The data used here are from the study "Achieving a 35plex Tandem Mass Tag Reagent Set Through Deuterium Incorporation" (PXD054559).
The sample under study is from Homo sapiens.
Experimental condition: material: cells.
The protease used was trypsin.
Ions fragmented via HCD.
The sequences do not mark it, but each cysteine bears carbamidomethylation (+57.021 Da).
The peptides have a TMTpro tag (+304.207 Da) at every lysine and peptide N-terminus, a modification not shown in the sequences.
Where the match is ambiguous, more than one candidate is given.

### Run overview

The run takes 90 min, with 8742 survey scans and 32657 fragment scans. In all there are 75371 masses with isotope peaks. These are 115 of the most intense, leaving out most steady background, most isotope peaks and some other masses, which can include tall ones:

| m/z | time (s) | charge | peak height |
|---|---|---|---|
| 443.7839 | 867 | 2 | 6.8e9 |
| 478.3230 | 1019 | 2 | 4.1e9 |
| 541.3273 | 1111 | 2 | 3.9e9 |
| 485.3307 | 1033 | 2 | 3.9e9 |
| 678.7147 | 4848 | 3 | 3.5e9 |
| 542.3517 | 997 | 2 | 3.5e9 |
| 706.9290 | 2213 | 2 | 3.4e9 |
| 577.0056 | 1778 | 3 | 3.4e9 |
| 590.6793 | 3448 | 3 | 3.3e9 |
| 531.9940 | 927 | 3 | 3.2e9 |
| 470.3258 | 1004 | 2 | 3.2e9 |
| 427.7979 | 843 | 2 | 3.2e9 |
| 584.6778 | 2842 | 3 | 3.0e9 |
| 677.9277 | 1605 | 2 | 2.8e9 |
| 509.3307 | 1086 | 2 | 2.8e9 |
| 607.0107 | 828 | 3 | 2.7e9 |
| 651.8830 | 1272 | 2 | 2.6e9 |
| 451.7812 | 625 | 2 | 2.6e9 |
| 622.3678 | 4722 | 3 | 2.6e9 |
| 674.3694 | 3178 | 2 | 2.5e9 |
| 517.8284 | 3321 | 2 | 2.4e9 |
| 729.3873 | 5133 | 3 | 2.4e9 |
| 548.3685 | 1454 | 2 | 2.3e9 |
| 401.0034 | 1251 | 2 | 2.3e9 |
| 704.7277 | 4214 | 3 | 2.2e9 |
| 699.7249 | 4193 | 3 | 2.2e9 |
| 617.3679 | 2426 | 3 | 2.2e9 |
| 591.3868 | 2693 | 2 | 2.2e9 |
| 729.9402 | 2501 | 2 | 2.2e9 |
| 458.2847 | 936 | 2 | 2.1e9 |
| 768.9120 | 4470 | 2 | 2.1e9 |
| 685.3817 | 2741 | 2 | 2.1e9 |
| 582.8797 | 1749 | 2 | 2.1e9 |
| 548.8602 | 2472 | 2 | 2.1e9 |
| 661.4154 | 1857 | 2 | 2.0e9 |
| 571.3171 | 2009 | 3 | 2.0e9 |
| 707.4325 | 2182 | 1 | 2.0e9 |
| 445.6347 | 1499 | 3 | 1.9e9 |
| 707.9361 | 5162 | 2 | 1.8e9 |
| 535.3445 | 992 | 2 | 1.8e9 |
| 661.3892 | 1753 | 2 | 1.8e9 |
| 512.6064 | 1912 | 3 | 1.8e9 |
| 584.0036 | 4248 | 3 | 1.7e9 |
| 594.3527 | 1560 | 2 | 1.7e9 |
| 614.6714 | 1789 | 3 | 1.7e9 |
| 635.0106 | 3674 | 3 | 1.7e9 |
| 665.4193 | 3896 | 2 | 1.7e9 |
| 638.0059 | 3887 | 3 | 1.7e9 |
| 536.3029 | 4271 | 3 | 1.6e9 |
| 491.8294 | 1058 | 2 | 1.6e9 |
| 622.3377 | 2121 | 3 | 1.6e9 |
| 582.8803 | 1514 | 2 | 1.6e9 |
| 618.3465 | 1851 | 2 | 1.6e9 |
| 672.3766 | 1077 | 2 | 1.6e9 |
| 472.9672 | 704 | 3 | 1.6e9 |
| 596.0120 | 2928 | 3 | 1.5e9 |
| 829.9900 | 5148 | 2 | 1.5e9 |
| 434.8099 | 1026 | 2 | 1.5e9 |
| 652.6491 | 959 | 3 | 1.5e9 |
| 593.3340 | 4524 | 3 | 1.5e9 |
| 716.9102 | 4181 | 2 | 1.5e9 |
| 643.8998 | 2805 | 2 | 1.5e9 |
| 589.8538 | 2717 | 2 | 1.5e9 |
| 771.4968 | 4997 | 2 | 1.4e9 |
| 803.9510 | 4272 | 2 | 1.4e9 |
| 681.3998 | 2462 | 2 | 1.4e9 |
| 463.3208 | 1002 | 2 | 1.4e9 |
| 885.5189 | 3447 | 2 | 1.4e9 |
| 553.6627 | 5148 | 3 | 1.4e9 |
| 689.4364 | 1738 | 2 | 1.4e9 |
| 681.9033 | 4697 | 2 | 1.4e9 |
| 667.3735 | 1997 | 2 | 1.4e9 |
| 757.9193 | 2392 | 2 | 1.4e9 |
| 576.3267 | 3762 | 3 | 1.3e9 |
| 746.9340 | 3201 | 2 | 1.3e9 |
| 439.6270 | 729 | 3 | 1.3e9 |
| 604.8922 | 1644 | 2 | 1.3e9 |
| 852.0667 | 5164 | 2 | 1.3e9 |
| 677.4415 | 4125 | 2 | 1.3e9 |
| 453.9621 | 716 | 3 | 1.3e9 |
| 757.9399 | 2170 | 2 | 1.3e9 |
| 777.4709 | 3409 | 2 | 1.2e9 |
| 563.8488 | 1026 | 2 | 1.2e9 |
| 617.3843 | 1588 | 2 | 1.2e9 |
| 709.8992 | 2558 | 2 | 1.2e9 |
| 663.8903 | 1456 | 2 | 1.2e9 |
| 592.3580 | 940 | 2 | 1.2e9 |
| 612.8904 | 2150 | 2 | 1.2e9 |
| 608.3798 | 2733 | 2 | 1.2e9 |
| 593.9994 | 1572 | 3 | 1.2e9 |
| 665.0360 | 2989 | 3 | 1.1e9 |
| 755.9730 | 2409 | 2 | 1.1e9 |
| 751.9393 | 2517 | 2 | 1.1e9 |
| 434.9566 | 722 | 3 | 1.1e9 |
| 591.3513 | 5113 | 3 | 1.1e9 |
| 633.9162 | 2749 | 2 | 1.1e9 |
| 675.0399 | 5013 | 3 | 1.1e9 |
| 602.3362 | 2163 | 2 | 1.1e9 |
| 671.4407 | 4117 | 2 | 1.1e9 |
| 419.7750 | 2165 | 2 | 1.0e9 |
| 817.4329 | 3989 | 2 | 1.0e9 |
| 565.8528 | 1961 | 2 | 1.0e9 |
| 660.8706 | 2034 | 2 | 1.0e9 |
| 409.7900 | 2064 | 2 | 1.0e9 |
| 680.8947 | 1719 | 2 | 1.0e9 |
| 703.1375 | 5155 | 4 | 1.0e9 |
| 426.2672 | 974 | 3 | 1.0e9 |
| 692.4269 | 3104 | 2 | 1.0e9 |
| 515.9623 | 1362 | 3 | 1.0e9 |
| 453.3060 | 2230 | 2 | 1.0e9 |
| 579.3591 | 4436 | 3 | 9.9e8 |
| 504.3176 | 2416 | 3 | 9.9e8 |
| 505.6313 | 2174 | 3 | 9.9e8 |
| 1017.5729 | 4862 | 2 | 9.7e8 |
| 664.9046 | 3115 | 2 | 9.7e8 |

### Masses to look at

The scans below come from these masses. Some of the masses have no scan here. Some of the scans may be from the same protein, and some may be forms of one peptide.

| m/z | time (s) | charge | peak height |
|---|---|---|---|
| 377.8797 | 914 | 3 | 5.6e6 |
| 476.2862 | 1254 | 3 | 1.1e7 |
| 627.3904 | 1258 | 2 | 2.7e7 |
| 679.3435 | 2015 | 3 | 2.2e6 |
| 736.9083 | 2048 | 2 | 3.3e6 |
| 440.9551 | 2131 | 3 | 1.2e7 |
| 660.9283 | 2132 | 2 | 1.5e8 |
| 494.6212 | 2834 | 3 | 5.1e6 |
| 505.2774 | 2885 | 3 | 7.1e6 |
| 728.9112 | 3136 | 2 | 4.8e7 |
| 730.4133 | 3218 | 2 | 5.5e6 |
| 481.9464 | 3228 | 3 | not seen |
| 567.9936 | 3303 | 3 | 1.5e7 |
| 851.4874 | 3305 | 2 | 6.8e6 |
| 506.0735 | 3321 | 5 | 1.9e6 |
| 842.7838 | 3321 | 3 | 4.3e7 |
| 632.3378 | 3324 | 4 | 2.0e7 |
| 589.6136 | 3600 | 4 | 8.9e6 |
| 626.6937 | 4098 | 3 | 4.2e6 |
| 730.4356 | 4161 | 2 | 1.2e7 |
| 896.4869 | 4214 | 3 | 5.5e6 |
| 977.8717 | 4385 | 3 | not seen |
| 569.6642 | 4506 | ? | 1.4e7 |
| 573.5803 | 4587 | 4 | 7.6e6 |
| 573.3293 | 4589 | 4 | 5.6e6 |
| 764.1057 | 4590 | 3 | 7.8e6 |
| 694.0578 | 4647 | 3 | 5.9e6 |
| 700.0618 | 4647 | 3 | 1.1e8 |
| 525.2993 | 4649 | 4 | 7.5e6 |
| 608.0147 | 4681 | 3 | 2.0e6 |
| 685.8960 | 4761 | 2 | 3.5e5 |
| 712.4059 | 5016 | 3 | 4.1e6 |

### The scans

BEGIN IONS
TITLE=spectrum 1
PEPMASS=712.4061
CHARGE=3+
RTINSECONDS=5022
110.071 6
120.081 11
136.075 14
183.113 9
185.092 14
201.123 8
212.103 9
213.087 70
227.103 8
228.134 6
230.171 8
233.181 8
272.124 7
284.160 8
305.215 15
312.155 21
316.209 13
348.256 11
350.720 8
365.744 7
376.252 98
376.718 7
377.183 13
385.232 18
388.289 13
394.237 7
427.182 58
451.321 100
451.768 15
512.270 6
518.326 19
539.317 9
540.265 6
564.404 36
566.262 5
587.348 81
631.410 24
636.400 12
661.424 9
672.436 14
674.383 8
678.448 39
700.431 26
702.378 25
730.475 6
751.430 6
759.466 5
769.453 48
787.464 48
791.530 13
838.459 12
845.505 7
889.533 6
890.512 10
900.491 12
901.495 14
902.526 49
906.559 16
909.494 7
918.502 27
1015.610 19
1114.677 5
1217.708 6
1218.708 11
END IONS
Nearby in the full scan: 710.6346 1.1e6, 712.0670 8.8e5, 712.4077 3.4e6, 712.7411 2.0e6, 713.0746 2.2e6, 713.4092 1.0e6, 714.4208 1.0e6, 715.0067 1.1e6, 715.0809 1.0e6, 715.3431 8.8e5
Interpretation: APNISMPDVDLNLK
P(correct): 99%
Source protein: Neuroblast differentiation-associated protein AHNAK (AHNAK, Q09666)
Explained peaks: 183.113 is int. IS-H2O, 185.092 is int. PD-CO, 201.123 is int. IS, 212.103 is int. PN, 213.087 is int. PD, 228.134 is int. NI, 305.215 is intact tag, 312.155 is int. PDV, 348.256 is a1, 376.252 is b1, 427.182 is int. PDVD, 451.321 is y1, 540.265 is int. PDVDL, 564.404 is y2, 587.348 is b3, 661.424 is y3-NH3, 672.436 is a4, 678.448 is y3, 700.431 is b4, 759.466 is a5, 769.453 is b5-H2O, 787.464 is b5, 791.530 is y4, 889.533 is y5-NH3, 890.512 is a6, 900.491 is b6-H2O, 906.559 is y5, 918.502 is b6, 1217.708 is y8

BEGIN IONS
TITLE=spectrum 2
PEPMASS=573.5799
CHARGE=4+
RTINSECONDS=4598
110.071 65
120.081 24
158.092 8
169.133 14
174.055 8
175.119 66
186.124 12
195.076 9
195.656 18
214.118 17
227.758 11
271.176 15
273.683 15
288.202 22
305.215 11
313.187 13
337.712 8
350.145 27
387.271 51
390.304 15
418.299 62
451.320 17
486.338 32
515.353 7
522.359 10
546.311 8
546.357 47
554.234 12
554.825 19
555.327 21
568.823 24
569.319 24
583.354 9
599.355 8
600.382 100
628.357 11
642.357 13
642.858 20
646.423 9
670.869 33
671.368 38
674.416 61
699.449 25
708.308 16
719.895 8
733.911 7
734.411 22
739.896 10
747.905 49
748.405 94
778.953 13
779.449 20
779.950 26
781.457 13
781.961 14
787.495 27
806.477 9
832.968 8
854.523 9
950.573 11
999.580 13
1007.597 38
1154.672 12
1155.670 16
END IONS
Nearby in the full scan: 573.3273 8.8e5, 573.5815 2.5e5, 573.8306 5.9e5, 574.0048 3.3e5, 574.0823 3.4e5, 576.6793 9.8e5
Interpretation: IQQLPDHFGPGPVNVVLR via the M+1 peak
P(correct): 99%
Source protein: Sex comb on midleg-like protein 2 (SCML2, Q9UQR0)
Explained peaks: 110.071 is imm(H), 120.081 is imm(F), 158.092 is y1-NH3, 175.119 is y1, 186.124 is int. VN-CO, 214.118 is int. VN, 271.176 is y2-NH3, 288.202 is y2, 305.215 is intact tag, 313.187 is int. VNV, 350.145 is int. PDH, 387.271 is y3, 390.304 is a1, 418.299 is b1, 486.338 is y4, 546.357 is b2, 554.234 is int. PDHFG, 568.823 is b7²⁺, 569.319 is y11-NH3²⁺, 583.354 is y5-NH3, 600.382 is y5, 642.357 is b8²⁺, 642.858 is b8²⁺ 13C, 646.423 is a3, 670.869 is b9²⁺, 671.368 is b9²⁺ 13C, 674.416 is b3, 699.449 is y6, 747.905 is b11²⁺, 748.405 is b11²⁺ 13C, 787.495 is b4, 950.573 is y9, 999.580 is b6, 1007.597 is y10, 1154.672 is y11, 1155.670 is y11 13C

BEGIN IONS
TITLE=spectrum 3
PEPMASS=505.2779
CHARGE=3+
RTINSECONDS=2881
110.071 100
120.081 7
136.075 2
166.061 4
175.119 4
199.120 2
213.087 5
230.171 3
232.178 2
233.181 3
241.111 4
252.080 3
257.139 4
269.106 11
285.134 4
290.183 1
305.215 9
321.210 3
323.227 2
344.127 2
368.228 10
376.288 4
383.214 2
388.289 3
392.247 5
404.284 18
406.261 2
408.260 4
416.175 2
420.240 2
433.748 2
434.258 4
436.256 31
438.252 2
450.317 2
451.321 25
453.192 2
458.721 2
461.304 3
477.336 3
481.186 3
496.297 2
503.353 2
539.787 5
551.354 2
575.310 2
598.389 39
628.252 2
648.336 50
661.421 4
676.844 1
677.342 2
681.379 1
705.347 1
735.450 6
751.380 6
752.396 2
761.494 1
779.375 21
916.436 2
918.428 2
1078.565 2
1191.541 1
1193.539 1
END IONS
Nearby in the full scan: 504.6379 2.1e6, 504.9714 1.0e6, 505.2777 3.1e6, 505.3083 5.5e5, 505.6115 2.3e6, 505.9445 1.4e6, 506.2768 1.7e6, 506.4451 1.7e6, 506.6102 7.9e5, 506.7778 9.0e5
Interpretation: MPDMHFK
P(correct): 99%
Source protein: Neuroblast differentiation-associated protein AHNAK (AHNAK, Q09666)
Explained peaks: 110.071 is imm(H), 120.081 is imm(F), 213.087 is int. PD, 241.111 is int. MH-CO, 257.139 is int. HF-CO, 269.106 is int. MH, 285.134 is int. HF, 305.215 is intact tag, 344.127 is int. PDM, 368.228 is y3²⁺, 408.260 is a1, 416.175 is int. MHF, 433.748 is y4²⁺, 436.256 is b1, 451.321 is y1, 458.721 is b5²⁺, 481.186 is int. PDMH, 539.787 is y6²⁺, 598.389 is y2, 628.252 is int. PDMHF, 648.336 is b3, 735.450 is y3, 751.380 is a4, 779.375 is b4, 916.436 is b5, 1078.565 is y6

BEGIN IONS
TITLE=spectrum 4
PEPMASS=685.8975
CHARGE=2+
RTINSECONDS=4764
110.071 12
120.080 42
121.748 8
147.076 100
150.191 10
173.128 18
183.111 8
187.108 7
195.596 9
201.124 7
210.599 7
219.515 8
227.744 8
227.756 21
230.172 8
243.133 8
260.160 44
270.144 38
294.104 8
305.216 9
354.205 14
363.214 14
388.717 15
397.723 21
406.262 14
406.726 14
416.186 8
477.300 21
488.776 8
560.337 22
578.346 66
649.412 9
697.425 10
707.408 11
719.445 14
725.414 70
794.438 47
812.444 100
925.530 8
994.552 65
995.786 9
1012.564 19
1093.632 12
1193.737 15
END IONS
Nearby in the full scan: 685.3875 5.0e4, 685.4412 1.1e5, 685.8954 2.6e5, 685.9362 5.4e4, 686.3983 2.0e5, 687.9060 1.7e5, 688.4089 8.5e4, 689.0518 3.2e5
Interpretation: TATFSISVLQ
P(correct): 99%
Source protein: Eukaryotic initiation factor 4A-III (EIF4A3, P38919)
Explained peaks: 120.080 is imm(F), 147.076 is y1, 173.128 is int. SI-CO, 183.111 is int. SI-H2O, 187.108 is int. SV, 201.124 is int. SI, 243.133 is y2-NH3, 260.160 is y2, 305.216 is intact tag, 406.262 is b1, 477.300 is b2, 560.337 is b3-H2O, 578.346 is b3, 707.408 is b4-H2O, 725.414 is b4, 794.438 is b5-H2O, 812.444 is b5, 925.530 is b6, 994.552 is b7-H2O, 1012.564 is b7

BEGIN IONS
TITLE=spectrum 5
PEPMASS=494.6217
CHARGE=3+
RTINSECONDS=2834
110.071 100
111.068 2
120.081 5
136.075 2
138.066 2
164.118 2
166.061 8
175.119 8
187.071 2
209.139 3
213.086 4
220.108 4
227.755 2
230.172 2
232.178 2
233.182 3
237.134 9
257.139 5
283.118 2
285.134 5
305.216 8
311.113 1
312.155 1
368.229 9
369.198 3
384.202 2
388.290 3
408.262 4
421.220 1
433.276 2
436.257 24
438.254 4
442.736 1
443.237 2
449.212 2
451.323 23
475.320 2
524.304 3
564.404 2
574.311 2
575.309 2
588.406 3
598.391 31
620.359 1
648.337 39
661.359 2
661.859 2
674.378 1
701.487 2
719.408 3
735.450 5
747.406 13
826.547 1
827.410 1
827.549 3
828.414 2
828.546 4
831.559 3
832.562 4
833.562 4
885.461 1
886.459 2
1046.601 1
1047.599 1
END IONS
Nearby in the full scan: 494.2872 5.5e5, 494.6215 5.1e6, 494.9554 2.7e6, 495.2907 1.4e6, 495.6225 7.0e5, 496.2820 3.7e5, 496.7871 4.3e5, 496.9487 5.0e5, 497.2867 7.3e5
Interpretation: MPDVHFK
P(correct): 98%
Source protein: Neuroblast differentiation-associated protein AHNAK (AHNAK, Q09666)
Explained peaks: 110.071 is imm(H), 120.081 is imm(F), 209.139 is int. VH-CO, 213.086 is int. PD, 237.134 is int. VH, 257.139 is int. HF-CO, 285.134 is int. HF, 305.216 is intact tag, 312.155 is int. PDV, 368.229 is y3²⁺, 384.202 is int. VHF, 408.262 is a1, 436.257 is b1, 442.736 is b5²⁺, 451.323 is y1, 598.391 is y2, 648.337 is b3, 719.408 is a4, 735.450 is y3, 747.406 is b4, 1046.601 is y6, 1047.599 is y6 13C

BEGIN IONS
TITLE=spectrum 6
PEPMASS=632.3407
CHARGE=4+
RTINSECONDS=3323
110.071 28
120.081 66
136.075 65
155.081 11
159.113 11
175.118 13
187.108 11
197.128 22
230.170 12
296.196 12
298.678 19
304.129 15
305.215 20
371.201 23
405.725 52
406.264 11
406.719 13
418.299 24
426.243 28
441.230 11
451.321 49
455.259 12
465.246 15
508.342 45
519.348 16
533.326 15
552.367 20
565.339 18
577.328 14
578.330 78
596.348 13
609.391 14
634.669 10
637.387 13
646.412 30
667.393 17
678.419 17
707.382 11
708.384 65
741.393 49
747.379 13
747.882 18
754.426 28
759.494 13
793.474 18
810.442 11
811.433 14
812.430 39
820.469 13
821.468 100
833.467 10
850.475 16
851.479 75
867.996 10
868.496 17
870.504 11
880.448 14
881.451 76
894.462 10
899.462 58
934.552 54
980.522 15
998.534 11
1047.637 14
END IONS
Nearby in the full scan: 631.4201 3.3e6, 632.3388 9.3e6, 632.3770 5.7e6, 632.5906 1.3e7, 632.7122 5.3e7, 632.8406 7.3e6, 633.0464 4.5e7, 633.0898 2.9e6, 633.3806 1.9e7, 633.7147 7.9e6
Interpretation: GPHVDVSGPDIDIEGPEGK
P(correct): 90%
Source protein: Neuroblast differentiation-associated protein AHNAK (AHNAK, Q09666)
Explained peaks: 110.071 is imm(H), 298.678 is b3²⁺, 305.215 is intact tag, 405.725 is b5²⁺, 451.321 is y1, 455.259 is b6²⁺, 508.342 is y2, 596.348 is b3, 637.387 is y3, 747.379 is b12²⁺, 747.882 is b12²⁺ 13C, 810.442 is b5

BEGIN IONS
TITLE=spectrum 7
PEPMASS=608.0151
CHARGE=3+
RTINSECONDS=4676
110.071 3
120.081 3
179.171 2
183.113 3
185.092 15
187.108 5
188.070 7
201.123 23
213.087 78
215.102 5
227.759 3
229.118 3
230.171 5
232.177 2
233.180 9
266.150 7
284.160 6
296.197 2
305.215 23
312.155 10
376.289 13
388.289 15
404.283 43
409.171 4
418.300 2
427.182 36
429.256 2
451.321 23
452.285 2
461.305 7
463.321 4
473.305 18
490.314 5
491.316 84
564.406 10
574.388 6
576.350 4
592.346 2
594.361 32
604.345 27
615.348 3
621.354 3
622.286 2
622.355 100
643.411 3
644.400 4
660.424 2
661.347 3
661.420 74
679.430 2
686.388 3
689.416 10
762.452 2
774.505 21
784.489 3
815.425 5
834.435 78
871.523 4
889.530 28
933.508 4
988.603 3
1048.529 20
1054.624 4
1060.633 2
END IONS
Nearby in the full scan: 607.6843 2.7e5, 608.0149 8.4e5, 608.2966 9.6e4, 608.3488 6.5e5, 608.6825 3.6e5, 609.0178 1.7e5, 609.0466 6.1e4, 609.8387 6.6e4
Interpretation: VSMPDVDLN[-17.0265]LK
P(correct): 75%
Lower-ranked matches: another sequence or form (25%)
Source protein: Neuroblast differentiation-associated protein AHNAK (AHNAK, Q09666), if the peptide is right
Explained peaks: 185.092 is int. PD-CO, 187.108 is int. DV-CO, 201.123 is int. DL-CO, 213.087 is int. PD, 215.102 is int. DV, 229.118 is int. DL, 305.215 is intact tag, 312.155 is int. PDV, 376.289 is a1, 404.283 is b1, 427.182 is int. PDVD, 451.321 is y1, 463.321 is a2, 473.305 is b2-H2O, 491.316 is b2, 564.406 is y2, 594.361 is a3, 604.345 is b3-H2O, 622.355 is b3, 643.411 is y3-H2O, 644.400 is y3-NH3, 661.420 is y3, 774.505 is y4, 834.435 is b5, 871.523 is y5-H2O, 889.530 is y5, 933.508 is b6, 988.603 is y6, 1048.529 is b7

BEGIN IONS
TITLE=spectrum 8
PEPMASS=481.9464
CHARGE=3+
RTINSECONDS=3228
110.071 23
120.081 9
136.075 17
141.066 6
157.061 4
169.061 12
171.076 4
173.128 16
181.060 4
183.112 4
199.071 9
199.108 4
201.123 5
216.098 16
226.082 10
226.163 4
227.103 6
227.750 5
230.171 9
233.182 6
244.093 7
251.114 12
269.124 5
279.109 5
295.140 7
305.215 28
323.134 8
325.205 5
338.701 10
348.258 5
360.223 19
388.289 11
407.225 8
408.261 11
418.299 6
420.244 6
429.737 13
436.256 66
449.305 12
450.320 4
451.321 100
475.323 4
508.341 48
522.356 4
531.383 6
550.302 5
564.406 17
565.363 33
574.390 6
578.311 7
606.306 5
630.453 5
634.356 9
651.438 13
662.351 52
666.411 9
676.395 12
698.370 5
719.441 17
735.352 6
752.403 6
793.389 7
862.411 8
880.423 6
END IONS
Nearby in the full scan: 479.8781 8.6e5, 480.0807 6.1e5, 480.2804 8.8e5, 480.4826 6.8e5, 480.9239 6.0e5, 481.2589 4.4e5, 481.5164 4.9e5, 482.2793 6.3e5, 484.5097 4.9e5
Interpretation: MPEMSIK
P(correct): 95%
Source protein: Neuroblast differentiation-associated protein AHNAK (AHNAK, Q09666)
Explained peaks: 226.163 is y1²⁺, 305.215 is intact tag, 408.261 is a1, 436.256 is b1, 451.321 is y1, 564.406 is y2, 634.356 is a3, 651.438 is y3, 662.351 is b3, 793.389 is b4, 862.411 is b5-H2O, 880.423 is b5

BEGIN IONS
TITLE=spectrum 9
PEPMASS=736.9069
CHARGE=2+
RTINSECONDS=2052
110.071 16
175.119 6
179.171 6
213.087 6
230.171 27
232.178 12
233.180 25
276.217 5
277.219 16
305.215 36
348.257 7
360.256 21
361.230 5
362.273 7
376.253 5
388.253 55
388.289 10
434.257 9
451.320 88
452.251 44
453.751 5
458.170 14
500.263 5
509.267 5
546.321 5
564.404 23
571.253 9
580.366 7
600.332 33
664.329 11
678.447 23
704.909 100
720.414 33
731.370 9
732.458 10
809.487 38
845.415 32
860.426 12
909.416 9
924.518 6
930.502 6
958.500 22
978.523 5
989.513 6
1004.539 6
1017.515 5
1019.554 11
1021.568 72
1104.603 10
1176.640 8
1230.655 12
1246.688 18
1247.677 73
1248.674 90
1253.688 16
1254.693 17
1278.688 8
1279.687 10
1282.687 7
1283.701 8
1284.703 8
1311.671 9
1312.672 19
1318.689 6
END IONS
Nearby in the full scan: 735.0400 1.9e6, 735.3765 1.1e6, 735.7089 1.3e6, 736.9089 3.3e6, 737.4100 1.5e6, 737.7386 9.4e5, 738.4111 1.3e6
Interpretation: M[+15.9949]PDMNIK
P(correct): 99%
Source protein: Neuroblast differentiation-associated protein AHNAK (AHNAK, Q09666)
Explained peaks: 305.215 is intact tag, 451.320 is y1, 452.251 is b1, 453.751 is y5-H2O²⁺, 458.170 is int. PDMN, 564.404 is y2, 571.253 is int. PDMNI, 600.332 is b3-CH4SO, 664.329 is b3, 678.447 is y3, 704.909 is parent-CH4SO²⁺, 731.370 is b4-CH4SO, 809.487 is y4, 845.415 is b5-CH4SO, 909.416 is b5, 924.518 is y5, 958.500 is b6-CH4SO, 1004.539 is y6-NH3, 1021.568 is y6

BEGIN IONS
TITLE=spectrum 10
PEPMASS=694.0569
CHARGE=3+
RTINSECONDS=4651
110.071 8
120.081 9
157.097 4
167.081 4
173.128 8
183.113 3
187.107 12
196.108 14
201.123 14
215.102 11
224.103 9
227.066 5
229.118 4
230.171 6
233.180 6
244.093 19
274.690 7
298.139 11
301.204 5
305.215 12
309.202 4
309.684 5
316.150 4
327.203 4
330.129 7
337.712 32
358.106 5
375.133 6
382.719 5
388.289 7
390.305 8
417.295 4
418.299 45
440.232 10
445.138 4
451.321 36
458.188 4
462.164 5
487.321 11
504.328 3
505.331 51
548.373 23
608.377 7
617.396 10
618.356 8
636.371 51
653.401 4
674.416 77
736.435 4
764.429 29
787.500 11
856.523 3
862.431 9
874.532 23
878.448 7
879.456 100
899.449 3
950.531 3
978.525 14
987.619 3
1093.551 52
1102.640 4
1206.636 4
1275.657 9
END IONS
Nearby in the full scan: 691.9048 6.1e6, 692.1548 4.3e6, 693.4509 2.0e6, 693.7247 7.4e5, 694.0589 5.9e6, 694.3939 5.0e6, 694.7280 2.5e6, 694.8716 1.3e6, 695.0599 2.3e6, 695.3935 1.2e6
Interpretation: ISMQDVDLSLGS[-18.0106]PK
P(correct): 90%
Source protein: Neuroblast differentiation-associated protein AHNAK (AHNAK, Q09666)
Explained peaks: 167.081 is int. S[-18.0106]P, 173.128 is int. LS-CO, 183.113 is int. LS-H2O, 187.107 is int. DV-CO, 201.123 is int. LS, 215.102 is int. DV, 224.103 is int. GS[-18.0106]P, 229.118 is int. DL, 244.093 is int. QD, 274.690 is y2²⁺, 298.139 is int. DLS-H2O, 305.215 is intact tag, 309.202 is y3²⁺, 316.150 is int. DLS, 330.129 is int. DVD, 337.712 is y4²⁺, 375.133 is int. MQD, 390.305 is a1, 418.299 is b1, 451.321 is y1, 458.188 is int. QDVD, 462.164 is int. SMQD, 487.321 is b2-H2O, 505.331 is b2, 548.373 is y2, 608.377 is a3, 617.396 is y3, 618.356 is b3-H2O, 636.371 is b3, 674.416 is y4, 736.435 is a4, 764.429 is b4, 787.500 is y5, 856.523 is y6-H2O, 862.431 is b5-NH3, 874.532 is y6, 879.456 is b5, 950.531 is a6, 978.525 is b6, 987.619 is y7, 1093.551 is b7, 1102.640 is y8, 1206.636 is b8, 1275.657 is b9-H2O

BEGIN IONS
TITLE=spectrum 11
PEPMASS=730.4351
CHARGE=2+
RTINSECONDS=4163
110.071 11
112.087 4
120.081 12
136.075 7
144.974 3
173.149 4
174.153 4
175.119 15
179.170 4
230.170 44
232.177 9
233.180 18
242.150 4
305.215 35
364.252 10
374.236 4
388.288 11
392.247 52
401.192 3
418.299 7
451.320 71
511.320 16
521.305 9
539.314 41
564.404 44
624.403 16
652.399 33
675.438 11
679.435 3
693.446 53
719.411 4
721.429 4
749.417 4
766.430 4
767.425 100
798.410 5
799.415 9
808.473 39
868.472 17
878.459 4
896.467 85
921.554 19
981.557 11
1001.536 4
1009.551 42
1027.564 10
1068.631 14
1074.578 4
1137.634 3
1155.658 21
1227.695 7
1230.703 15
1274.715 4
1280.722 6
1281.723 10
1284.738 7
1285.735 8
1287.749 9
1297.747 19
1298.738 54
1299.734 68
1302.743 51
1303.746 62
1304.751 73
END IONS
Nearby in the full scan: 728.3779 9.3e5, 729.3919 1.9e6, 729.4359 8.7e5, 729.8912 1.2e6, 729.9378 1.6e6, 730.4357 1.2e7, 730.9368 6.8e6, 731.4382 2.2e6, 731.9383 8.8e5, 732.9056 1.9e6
Interpretation: SFLDELK
P(correct): 99%
Source protein: Condensin-2 complex subunit G2 (NCAPG2, Q86XI2)
Explained peaks: 120.081 is imm(F), 305.215 is intact tag, 364.252 is a1, 392.247 is b1, 451.320 is y1, 511.320 is a2, 521.305 is b2-H2O, 539.314 is b2, 564.404 is y2, 624.403 is a3, 652.399 is b3, 675.438 is y3-H2O, 693.446 is y3, 721.429 is parent-H2O²⁺, 749.417 is b4-H2O, 767.425 is b4, 808.473 is y4, 868.472 is a5, 878.459 is b5-H2O, 896.467 is b5, 921.554 is y5, 981.557 is a6, 1009.551 is b6, 1068.631 is y6

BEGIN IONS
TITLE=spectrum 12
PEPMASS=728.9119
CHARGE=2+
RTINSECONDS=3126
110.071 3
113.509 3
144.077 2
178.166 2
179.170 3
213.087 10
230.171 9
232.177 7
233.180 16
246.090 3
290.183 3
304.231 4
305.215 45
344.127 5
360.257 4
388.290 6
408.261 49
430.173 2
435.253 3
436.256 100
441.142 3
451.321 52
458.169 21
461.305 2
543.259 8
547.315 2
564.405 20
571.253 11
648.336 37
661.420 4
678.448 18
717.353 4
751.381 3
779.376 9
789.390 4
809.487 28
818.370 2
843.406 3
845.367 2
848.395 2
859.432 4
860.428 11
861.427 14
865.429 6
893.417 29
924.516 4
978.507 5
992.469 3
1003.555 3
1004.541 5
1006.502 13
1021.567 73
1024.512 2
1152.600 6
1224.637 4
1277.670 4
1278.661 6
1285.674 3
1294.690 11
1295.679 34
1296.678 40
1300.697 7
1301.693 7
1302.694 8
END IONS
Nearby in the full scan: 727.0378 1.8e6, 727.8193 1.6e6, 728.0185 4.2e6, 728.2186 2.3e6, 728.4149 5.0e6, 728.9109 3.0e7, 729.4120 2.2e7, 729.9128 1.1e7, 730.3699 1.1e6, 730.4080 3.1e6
Compared with scan 9, the neutral mass is about 15.99 Da lighter. Recurring here: that scan's y1, y2, y3, y4, y5 and y6. Moved by the same mass: scan 9's b1 to 436.256, b3 to 648.336, b5 to 893.417.
Interpretation: MPDMNIK
P(correct): 99%
Source protein: Neuroblast differentiation-associated protein AHNAK (AHNAK, Q09666)
Explained peaks: 213.087 is int. PD, 246.090 is int. MN, 305.215 is intact tag, 344.127 is int. PDM, 408.261 is a1, 436.256 is b1, 451.321 is y1, 458.169 is int. PDMN, 564.405 is y2, 571.253 is int. PDMNI, 648.336 is b3, 661.420 is y3-NH3, 678.448 is y3, 751.381 is a4, 779.376 is b4, 809.487 is y4, 865.429 is a5, 893.417 is b5, 924.516 is y5, 978.507 is a6, 1003.555 is y6-H2O, 1004.541 is y6-NH3, 1006.502 is b6, 1021.567 is y6

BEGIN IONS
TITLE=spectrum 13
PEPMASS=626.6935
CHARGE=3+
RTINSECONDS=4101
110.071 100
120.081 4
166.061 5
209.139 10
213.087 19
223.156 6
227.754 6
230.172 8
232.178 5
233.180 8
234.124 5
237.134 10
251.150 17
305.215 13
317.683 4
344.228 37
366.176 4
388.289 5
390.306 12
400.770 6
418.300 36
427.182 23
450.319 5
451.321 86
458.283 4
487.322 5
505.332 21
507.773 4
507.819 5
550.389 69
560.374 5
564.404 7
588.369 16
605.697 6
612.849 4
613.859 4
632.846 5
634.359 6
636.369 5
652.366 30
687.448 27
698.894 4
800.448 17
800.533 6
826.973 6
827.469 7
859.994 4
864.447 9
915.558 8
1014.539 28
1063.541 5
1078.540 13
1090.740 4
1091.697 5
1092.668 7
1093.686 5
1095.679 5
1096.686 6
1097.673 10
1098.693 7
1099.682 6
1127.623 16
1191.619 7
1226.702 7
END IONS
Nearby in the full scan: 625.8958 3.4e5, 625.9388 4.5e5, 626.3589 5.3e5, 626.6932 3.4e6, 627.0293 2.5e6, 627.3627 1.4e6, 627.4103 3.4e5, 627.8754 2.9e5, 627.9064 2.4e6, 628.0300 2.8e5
Interpretation: ISM[+15.9949]PDVDLHVK
P(correct): 99%
Source protein: Neuroblast differentiation-associated protein AHNAK (AHNAK, Q09666)
Explained peaks: 110.071 is imm(H), 209.139 is int. HV-CO, 213.087 is int. PD, 223.156 is int. LH-CO, 237.134 is int. HV, 251.150 is int. LH, 305.215 is intact tag, 344.228 is y3²⁺, 366.176 is int. DLH, 390.306 is a1, 400.770 is y4²⁺, 418.300 is b1, 427.182 is int. PDVD, 451.321 is y1, 458.283 is y5²⁺, 487.322 is b2-H2O, 505.332 is b2, 507.819 is y6²⁺, 550.389 is y2, 588.369 is b3-CH4SO, 613.859 is y8²⁺, 634.359 is b3-H2O, 652.366 is b3, 687.448 is y3, 800.448 is b5-CH4SO, 800.533 is y4, 864.447 is b5, 915.558 is y5, 1014.539 is b7-CH4SO, 1078.540 is b7, 1127.623 is b8-CH4SO, 1191.619 is b8, 1226.702 is y8

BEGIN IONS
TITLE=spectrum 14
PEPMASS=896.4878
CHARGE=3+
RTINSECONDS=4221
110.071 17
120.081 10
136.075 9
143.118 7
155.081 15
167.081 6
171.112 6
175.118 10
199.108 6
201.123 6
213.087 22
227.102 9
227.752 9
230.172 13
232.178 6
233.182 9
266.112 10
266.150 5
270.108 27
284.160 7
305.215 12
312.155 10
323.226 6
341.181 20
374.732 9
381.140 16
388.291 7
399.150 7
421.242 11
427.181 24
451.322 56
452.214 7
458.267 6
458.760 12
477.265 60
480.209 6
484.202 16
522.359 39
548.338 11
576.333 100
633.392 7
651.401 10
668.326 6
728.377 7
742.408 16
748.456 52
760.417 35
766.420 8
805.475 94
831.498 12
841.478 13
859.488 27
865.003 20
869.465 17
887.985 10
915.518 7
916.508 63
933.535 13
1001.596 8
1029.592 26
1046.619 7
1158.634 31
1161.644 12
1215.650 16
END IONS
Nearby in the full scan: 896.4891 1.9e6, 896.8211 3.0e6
Interpretation: GDVPSVGLEGPDVDLQGPEAK
P(correct): 99%
Source protein: Neuroblast differentiation-associated protein AHNAK (AHNAK, Q09666)
Explained peaks: 143.118 is int. GL-CO, 155.081 is int. GP, 171.112 is int. GL, 199.108 is int. PE-CO, 213.087 is int. PD, 227.102 is int. PE, 266.150 is int. VPS-H2O, 270.108 is int. GPD, 284.160 is int. VPS, 305.215 is intact tag, 312.155 is int. DVP, 341.181 is int. PSVG, 374.732 is y4²⁺, 399.150 is int. EGPD, 427.181 is int. PDVD, 451.322 is y1, 458.267 is y6-H2O²⁺, 458.760 is y6-NH3²⁺, 477.265 is b2, 522.359 is y2, 548.338 is a3, 576.333 is b3, 633.392 is y3-H2O, 651.401 is y3, 668.326 is int. PDVDLQ, 742.408 is b5-H2O, 748.456 is y4, 760.417 is b5, 805.475 is y5, 841.478 is b6-H2O, 859.488 is b6, 915.518 is y6-H2O, 916.508 is b7, 933.535 is y6, 1001.596 is a8, 1029.592 is b8, 1046.619 is y7, 1158.634 is b9, 1161.644 is y8, 1215.650 is b10

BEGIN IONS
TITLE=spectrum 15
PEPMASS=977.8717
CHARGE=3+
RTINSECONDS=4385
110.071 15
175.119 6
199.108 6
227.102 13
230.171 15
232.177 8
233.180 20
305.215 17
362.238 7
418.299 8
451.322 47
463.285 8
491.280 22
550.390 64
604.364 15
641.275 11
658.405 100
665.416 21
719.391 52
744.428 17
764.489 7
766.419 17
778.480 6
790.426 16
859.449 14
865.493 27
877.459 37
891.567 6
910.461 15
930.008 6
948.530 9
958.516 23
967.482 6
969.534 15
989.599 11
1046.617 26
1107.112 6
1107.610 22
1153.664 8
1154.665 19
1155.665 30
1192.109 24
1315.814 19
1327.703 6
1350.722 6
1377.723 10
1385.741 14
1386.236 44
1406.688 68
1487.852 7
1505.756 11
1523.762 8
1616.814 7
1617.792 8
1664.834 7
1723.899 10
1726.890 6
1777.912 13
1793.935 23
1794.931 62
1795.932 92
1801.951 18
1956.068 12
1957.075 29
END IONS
Interpretation: GEIDASVPELEGDLRGPQVDVK
P(correct): 99%
Source protein: Neuroblast differentiation-associated protein AHNAK (AHNAK, Q09666)
Explained peaks: 199.108 is int. PE-CO, 227.102 is int. PE, 305.215 is intact tag, 362.238 is b1, 451.322 is y1, 463.285 is a2, 491.280 is b2, 550.390 is y2, 604.364 is b3, 641.275 is int. PELEGD, 658.405 is y9²⁺, 665.416 is y3, 719.391 is b4, 744.428 is y11²⁺, 764.489 is y4, 790.426 is b5, 859.449 is b6-H2O, 865.493 is y13²⁺, 877.459 is b6, 930.008 is y14²⁺, 958.516 is b7-H2O, 969.534 is y15-H2O²⁺, 989.599 is y6, 1046.617 is y7, 1107.112 is y18²⁺, 1315.814 is y9, 1487.852 is y11, 1616.814 is b13, 1956.068 is y15

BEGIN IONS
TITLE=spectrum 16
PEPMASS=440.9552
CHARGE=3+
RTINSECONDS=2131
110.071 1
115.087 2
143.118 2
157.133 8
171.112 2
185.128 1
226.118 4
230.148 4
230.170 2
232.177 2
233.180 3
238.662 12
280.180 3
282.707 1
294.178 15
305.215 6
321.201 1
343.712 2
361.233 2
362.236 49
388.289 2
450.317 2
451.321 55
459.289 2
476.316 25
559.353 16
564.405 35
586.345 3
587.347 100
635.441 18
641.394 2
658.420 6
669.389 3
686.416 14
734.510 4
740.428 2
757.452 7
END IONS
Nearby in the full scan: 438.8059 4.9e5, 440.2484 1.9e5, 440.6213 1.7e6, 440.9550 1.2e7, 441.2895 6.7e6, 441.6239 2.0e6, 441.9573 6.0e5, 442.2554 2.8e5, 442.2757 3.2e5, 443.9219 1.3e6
Interpretation: GPQVALK
P(correct): 99%
Source protein: Neuroblast differentiation-associated protein AHNAK (AHNAK, Q09666)
Explained peaks: 143.118 is int. VA-CO, 157.133 is int. AL-CO, 171.112 is int. VA, 185.128 is int. AL, 226.118 is int. PQ, 282.707 is y2²⁺, 305.215 is intact tag, 362.236 is b1, 451.321 is y1, 459.289 is b2, 559.353 is a3, 564.405 is y2, 587.347 is b3, 635.441 is y3, 658.420 is a4, 669.389 is b4-NH3, 686.416 is b4, 734.510 is y4, 740.428 is b5-NH3, 757.452 is b5

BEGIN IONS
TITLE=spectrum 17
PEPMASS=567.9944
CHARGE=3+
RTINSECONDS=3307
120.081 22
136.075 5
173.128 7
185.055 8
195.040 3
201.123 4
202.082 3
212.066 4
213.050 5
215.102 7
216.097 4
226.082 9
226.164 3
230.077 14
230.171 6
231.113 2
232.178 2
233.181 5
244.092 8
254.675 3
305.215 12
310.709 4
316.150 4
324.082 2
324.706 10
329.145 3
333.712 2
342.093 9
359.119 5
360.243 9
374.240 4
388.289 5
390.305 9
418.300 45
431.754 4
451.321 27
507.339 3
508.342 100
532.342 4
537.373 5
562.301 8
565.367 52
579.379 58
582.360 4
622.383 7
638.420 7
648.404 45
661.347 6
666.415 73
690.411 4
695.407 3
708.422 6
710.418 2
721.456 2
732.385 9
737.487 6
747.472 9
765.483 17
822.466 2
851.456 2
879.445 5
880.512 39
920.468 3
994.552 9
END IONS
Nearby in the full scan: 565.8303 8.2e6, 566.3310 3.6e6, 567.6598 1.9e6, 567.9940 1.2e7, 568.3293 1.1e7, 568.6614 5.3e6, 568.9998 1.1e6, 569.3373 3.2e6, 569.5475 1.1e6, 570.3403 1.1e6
Interpretation: LFTVDNEAGK
P(correct): 99%
Source protein: Alanine--tRNA ligase, cytoplasmic (AARS1, P49588)
Explained peaks: 120.081 is imm(F), 173.128 is int. TV-CO, 201.123 is int. TV, 202.082 is int. DN-CO, 215.102 is int. VD, 216.097 is int. NE-CO, 226.082 is int. NE-H2O, 226.164 is y1²⁺, 230.077 is int. DN, 244.092 is int. NE, 254.675 is y2²⁺, 305.215 is intact tag, 316.150 is int. TVD, 329.145 is int. VDN, 359.119 is int. DNE, 390.305 is a1, 418.300 is b1, 451.321 is y1, 508.342 is y2, 537.373 is a2, 565.367 is b2, 579.379 is y3, 638.420 is a3, 648.404 is b3-H2O, 666.415 is b3, 690.411 is y4-H2O, 708.422 is y4, 737.487 is a4, 747.472 is b4-H2O, 765.483 is b4, 822.466 is y5, 880.512 is b5, 920.468 is y6-NH3, 994.552 is b6

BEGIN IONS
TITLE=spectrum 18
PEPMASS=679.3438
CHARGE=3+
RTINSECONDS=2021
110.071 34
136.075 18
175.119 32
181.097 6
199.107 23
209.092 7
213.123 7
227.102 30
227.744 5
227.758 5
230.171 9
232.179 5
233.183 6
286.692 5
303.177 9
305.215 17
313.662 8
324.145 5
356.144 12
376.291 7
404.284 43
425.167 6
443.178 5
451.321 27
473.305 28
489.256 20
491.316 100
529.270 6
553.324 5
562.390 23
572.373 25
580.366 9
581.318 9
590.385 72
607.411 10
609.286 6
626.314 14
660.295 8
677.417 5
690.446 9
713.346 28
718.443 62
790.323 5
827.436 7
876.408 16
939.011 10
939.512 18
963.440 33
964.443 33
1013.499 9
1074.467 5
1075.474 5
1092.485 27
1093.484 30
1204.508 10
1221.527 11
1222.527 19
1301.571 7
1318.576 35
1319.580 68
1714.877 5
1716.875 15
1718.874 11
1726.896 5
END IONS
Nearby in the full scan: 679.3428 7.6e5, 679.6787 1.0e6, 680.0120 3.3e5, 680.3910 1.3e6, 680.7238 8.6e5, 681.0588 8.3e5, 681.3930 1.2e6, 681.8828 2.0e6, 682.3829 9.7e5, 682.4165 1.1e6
Interpretation: VSVQPEESYSHWQR
P(correct): 99%
Source protein: Sulfite oxidase, mitochondrial (SUOX, P51687)
Explained peaks: 110.071 is imm(H), 136.075 is imm(Y), 175.119 is y1, 199.107 is int. PE-CO, 209.092 is int. PE-H2O, 227.102 is int. PE, 303.177 is y2, 305.215 is intact tag, 313.662 is y4²⁺, 324.145 is int. HW, 356.144 is int. PEE, 376.291 is a1, 404.284 is b1, 443.178 is int. PEES, 473.305 is b2-H2O, 489.256 is y3, 491.316 is b2, 562.390 is a3, 572.373 is b3-H2O, 590.385 is b3, 609.286 is y4-NH3, 626.314 is y4, 690.446 is a4, 713.346 is y5, 718.443 is b4, 876.408 is y6, 963.440 is y7, 964.443 is y7 13C, 1074.467 is y8-H2O, 1075.474 is y8-H2O 13C, 1092.485 is y8, 1093.484 is y8 13C, 1204.508 is y9-NH3, 1221.527 is y9, 1318.576 is y10

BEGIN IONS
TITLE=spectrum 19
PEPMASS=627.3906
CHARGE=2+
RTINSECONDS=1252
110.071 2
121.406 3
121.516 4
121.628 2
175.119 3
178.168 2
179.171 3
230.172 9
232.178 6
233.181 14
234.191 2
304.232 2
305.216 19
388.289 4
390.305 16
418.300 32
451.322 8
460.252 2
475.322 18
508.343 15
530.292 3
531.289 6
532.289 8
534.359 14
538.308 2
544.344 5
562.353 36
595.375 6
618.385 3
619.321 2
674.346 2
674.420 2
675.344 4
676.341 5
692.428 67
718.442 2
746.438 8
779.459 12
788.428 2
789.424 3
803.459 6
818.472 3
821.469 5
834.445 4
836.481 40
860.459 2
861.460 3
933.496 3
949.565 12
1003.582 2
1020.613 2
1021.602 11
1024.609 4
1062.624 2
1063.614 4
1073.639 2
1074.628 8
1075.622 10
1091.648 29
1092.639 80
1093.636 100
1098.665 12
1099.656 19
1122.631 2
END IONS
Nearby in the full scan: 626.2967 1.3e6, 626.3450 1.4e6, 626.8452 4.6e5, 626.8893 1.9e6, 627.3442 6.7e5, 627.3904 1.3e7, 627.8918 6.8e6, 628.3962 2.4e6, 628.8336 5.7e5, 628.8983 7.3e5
Interpretation: LGSPSGK
P(correct): 99%
Source protein: Neuroblast differentiation-associated protein AHNAK (AHNAK, Q09666)
Explained peaks: 305.216 is intact tag, 390.305 is a1, 418.300 is b1, 451.322 is y1, 475.322 is b2, 508.343 is y2, 534.359 is a3, 544.344 is b3-H2O, 562.353 is b3, 595.375 is y3, 618.385 is parent-H2O²⁺, 674.420 is y4-H2O, 692.428 is y4, 718.442 is a5, 746.438 is b5, 779.459 is y5, 803.459 is b6, 818.472 is y6-H2O, 836.481 is y6

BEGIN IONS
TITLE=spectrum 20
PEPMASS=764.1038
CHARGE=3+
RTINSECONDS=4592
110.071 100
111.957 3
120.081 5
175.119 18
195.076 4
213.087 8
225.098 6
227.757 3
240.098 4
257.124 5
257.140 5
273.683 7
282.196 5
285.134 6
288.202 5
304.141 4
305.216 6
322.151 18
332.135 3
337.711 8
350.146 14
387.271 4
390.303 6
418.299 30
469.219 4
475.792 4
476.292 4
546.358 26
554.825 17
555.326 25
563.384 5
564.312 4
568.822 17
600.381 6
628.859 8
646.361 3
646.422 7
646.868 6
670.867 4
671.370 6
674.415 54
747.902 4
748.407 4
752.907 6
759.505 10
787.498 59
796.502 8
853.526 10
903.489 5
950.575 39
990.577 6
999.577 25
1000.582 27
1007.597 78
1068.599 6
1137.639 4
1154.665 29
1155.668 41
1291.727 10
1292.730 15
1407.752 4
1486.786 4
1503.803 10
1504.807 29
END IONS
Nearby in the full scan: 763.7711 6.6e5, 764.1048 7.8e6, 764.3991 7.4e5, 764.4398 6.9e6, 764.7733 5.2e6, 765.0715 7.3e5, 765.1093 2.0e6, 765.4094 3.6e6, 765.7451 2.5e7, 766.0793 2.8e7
Interpretation: IQQLPDHFGPGPVNVVLR
P(correct): 99%
Source protein: Sex comb on midleg-like protein 2 (SCML2, Q9UQR0)
Explained peaks: 110.071 is imm(H), 120.081 is imm(F), 175.119 is y1, 213.087 is int. PD, 257.124 is int. QQ, 257.140 is int. HF-CO, 285.134 is int. HF, 288.202 is y2, 305.216 is intact tag, 350.146 is int. PDH, 387.271 is y3, 390.303 is a1, 418.299 is b1, 475.792 is y9²⁺, 476.292 is y9²⁺ 13C, 546.358 is b2, 564.312 is int. PGPVNV, 568.822 is b7²⁺, 600.381 is y5, 646.361 is y12²⁺, 646.422 is a3, 670.867 is b9²⁺, 671.370 is b9²⁺ 13C, 674.415 is b3, 747.902 is b11²⁺, 748.407 is b11²⁺ 13C, 759.505 is a4, 787.498 is b4, 796.502 is y7, 853.526 is y8, 950.575 is y9, 990.577 is y10-NH3, 999.577 is b6, 1000.582 is b6 13C, 1007.597 is y10, 1137.639 is y11-NH3, 1154.665 is y11, 1155.668 is y11 13C, 1291.727 is y12, 1292.730 is y12 13C, 1486.786 is y14-NH3, 1503.803 is y14

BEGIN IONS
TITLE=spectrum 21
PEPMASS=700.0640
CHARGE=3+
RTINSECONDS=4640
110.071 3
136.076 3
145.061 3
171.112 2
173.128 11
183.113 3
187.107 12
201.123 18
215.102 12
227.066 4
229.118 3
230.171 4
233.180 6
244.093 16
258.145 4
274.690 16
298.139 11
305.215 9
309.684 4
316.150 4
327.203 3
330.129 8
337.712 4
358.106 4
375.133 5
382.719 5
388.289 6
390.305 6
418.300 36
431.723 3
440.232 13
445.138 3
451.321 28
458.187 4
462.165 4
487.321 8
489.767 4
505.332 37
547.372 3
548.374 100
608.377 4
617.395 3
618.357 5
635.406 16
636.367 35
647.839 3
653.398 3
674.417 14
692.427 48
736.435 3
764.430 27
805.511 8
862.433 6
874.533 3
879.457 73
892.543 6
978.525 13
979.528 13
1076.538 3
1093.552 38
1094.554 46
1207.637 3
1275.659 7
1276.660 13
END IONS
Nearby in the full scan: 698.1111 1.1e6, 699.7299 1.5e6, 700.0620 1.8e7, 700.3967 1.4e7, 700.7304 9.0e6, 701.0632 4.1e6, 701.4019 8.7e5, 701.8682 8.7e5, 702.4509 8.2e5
Compared with scan 10, the neutral mass is about 18.02 Da heavier. The peaks in common include that scan's b3, b4, b5, b6, b7, y1, y2 and y2²⁺. Moved by the same mass: that scan's y3 to 635.406, y4 to 692.427, y5 to 805.511, y6 to 892.543.
Interpretation: ISMQDVDLSLGSPK
P(correct): 99%
Source protein: Neuroblast differentiation-associated protein AHNAK (AHNAK, Q09666)
Explained peaks: 145.061 is int. GS, 171.112 is int. LG, 173.128 is int. LS-CO, 183.113 is int. LS-H2O, 187.107 is int. DV-CO, 201.123 is int. LS, 215.102 is int. DV, 229.118 is int. DL, 244.093 is int. QD, 258.145 is int. SLG, 274.690 is y2²⁺, 298.139 is int. DLS-H2O, 305.215 is intact tag, 316.150 is int. DLS, 330.129 is int. DVD, 337.712 is y4-H2O²⁺, 375.133 is int. MQD, 390.305 is a1, 418.300 is b1, 451.321 is y1, 458.187 is int. QDVD, 462.165 is int. SMQD, 487.321 is b2-H2O, 505.332 is b2, 548.374 is y2, 608.377 is a3, 617.395 is y3-H2O, 618.357 is b3-H2O, 635.406 is y3, 636.367 is b3, 674.417 is y4-H2O, 692.427 is y4, 736.435 is a4, 764.430 is b4, 805.511 is y5, 862.433 is b5-NH3, 874.533 is y6-H2O, 879.457 is b5, 892.543 is y6, 978.525 is b6, 979.528 is b6 13C, 1093.552 is b7, 1094.554 is b7 13C, 1275.659 is b9-H2O

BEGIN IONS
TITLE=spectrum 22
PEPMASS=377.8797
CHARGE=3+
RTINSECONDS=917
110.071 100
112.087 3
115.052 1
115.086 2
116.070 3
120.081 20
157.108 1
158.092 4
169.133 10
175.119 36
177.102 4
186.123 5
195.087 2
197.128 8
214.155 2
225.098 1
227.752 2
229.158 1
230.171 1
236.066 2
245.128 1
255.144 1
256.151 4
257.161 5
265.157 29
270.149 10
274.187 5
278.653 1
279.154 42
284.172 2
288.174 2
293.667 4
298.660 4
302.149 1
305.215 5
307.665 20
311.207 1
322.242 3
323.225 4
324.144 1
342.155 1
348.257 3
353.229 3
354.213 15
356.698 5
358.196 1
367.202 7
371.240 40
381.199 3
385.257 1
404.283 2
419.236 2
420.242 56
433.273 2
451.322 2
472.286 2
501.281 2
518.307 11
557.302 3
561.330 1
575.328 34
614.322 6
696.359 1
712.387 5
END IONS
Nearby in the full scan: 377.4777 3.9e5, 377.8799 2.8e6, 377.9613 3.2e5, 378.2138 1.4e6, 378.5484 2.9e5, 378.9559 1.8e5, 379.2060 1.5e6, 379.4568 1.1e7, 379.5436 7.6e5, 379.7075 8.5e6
Interpretation: DHGFPVR
P(correct): 99%
Source protein: Sulfite oxidase, mitochondrial (SUOX, P51687)
Explained peaks: 110.071 is imm(H), 112.087 is imm(R-NH3), 120.081 is imm(F), 157.108 is y1-H2O, 158.092 is y1-NH3, 169.133 is int. PV-CO, 175.119 is y1, 186.123 is y3²⁺, 195.087 is int. HG, 197.128 is int. PV, 245.128 is int. FP, 257.161 is y2-NH3, 270.149 is b2-H2O²⁺, 274.187 is y2, 279.154 is b2²⁺, 298.660 is b3-H2O²⁺, 302.149 is int. GFP, 305.215 is intact tag, 307.665 is b3²⁺, 342.155 is int. HGF, 353.229 is y3-H2O, 354.213 is y3-NH3, 356.698 is y6²⁺, 371.240 is y3, 381.199 is b4²⁺, 420.242 is b1, 501.281 is y4-NH3, 518.307 is y4, 557.302 is b2, 575.328 is y5, 614.322 is b3, 712.387 is y6

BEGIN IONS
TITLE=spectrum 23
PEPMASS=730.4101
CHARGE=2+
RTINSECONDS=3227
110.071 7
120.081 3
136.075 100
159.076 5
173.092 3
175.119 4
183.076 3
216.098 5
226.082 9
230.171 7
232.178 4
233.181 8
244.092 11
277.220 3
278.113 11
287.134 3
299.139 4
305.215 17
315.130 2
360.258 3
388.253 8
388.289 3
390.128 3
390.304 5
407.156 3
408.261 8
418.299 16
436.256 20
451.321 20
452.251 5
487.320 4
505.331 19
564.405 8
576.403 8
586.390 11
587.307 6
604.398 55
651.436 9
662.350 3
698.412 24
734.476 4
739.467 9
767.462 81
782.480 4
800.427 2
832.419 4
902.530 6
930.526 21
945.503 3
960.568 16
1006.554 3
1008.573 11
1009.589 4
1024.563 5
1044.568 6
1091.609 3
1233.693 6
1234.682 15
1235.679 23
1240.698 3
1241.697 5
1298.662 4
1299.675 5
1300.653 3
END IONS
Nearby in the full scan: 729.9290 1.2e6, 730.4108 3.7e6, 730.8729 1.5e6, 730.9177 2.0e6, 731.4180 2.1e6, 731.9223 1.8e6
Relative to scan 8, the neutral mass is about 15.99 Da heavier. Shared peaks include that scan's b1, b3, y1, y2 and y3.
Interpretation: MPEM[+15.9949]SIK
P(correct): 85%
Lower-ranked matches: another sequence or form (15%)
Source protein: Neuroblast differentiation-associated protein AHNAK (AHNAK, Q09666)
Explained peaks: 305.215 is intact tag, 408.261 is a1, 436.256 is b1, 451.321 is y1, 564.405 is y2, 651.436 is y3, 662.350 is b3, 698.412 is parent-CH4SO²⁺, 734.476 is y4-CH4SO, 832.419 is b5-CH4SO, 945.503 is b6-CH4SO, 960.568 is y6-CH4SO, 1006.554 is y6-H2O, 1024.563 is y6

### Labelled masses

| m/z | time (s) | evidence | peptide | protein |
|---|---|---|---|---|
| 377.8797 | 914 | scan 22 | DHGFPVR | SUOX |
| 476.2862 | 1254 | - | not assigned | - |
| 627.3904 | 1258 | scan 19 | LGSPSGK | AHNAK |
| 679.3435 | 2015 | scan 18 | VSVQPEESYSHWQR | SUOX |
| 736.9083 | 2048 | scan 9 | M[+15.9949]PDMNIK | AHNAK |
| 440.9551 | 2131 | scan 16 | GPQVALK | AHNAK |
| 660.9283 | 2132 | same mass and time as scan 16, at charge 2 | GPQVALK | AHNAK |
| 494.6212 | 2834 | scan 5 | MPDVHFK | AHNAK |
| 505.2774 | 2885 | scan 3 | MPDMHFK | AHNAK |
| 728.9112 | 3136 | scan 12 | MPDMNIK | AHNAK |
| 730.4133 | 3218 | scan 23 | MPEM[+15.9949]SIK | AHNAK |
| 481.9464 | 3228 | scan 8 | MPEMSIK | AHNAK |
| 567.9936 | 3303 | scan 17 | LFTVDNEAGK | AARS1 |
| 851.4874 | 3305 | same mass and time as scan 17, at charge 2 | LFTVDNEAGK | AARS1 |
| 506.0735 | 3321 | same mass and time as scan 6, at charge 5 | GPHVDVSGPDIDIEGPEGK | AHNAK |
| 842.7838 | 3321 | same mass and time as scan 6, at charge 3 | GPHVDVSGPDIDIEGPEGK | AHNAK |
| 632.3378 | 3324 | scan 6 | GPHVDVSGPDIDIEGPEGK | AHNAK |
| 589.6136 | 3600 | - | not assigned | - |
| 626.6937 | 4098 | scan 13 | ISM[+15.9949]PDVDLHVK | AHNAK |
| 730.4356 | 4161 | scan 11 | SFLDELK | NCAPG2 |
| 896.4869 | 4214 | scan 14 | GDVPSVGLEGPDVDLQGPEAK | AHNAK |
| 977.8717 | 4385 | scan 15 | GEIDASVPELEGDLRGPQVDVK | AHNAK |
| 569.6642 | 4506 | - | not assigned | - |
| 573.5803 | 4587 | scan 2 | IQQLPDHFGPGPVNVVLR via the M+1 peak | SCML2 |
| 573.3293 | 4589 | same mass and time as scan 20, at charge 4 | IQQLPDHFGPGPVNVVLR | SCML2 |
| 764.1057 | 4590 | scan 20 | IQQLPDHFGPGPVNVVLR | SCML2 |
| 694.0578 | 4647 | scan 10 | ISMQDVDLSLGS[-18.0106]PK | AHNAK |
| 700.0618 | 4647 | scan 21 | ISMQDVDLSLGSPK | AHNAK |
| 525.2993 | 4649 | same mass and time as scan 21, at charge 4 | ISMQDVDLSLGSPK | AHNAK |
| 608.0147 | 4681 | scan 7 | VSMPDVDLN[-17.0265]LK (uncertain) | AHNAK, if the peptide is right |
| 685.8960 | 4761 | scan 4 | TATFSISVLQ | EIF4A3 |
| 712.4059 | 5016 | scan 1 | APNISMPDVDLNLK | AHNAK |

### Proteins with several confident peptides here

- Scans 1, 3, 5, 6, 8, 9, 10, 12, 13, 14, 15, 16, 19, 21 and 23: 12 peptides of Neuroblast differentiation-associated protein AHNAK (AHNAK, Q09666). These scans cover residues 500-513, 531-537, 557-563, 697-707, 1441-1447, 1797-1818, 1912-1918, 2417-2435, 2450-2463, 3533-3539, 4509-4515 and 5210-5230 of its 5890 residues. Scan 7 may belong here too.
- Scans 18 and 22: 2 peptides of Sulfite oxidase, mitochondrial (SUOX, P51687). These scans cover residues 360-366 and 384-397 of its 545 residues.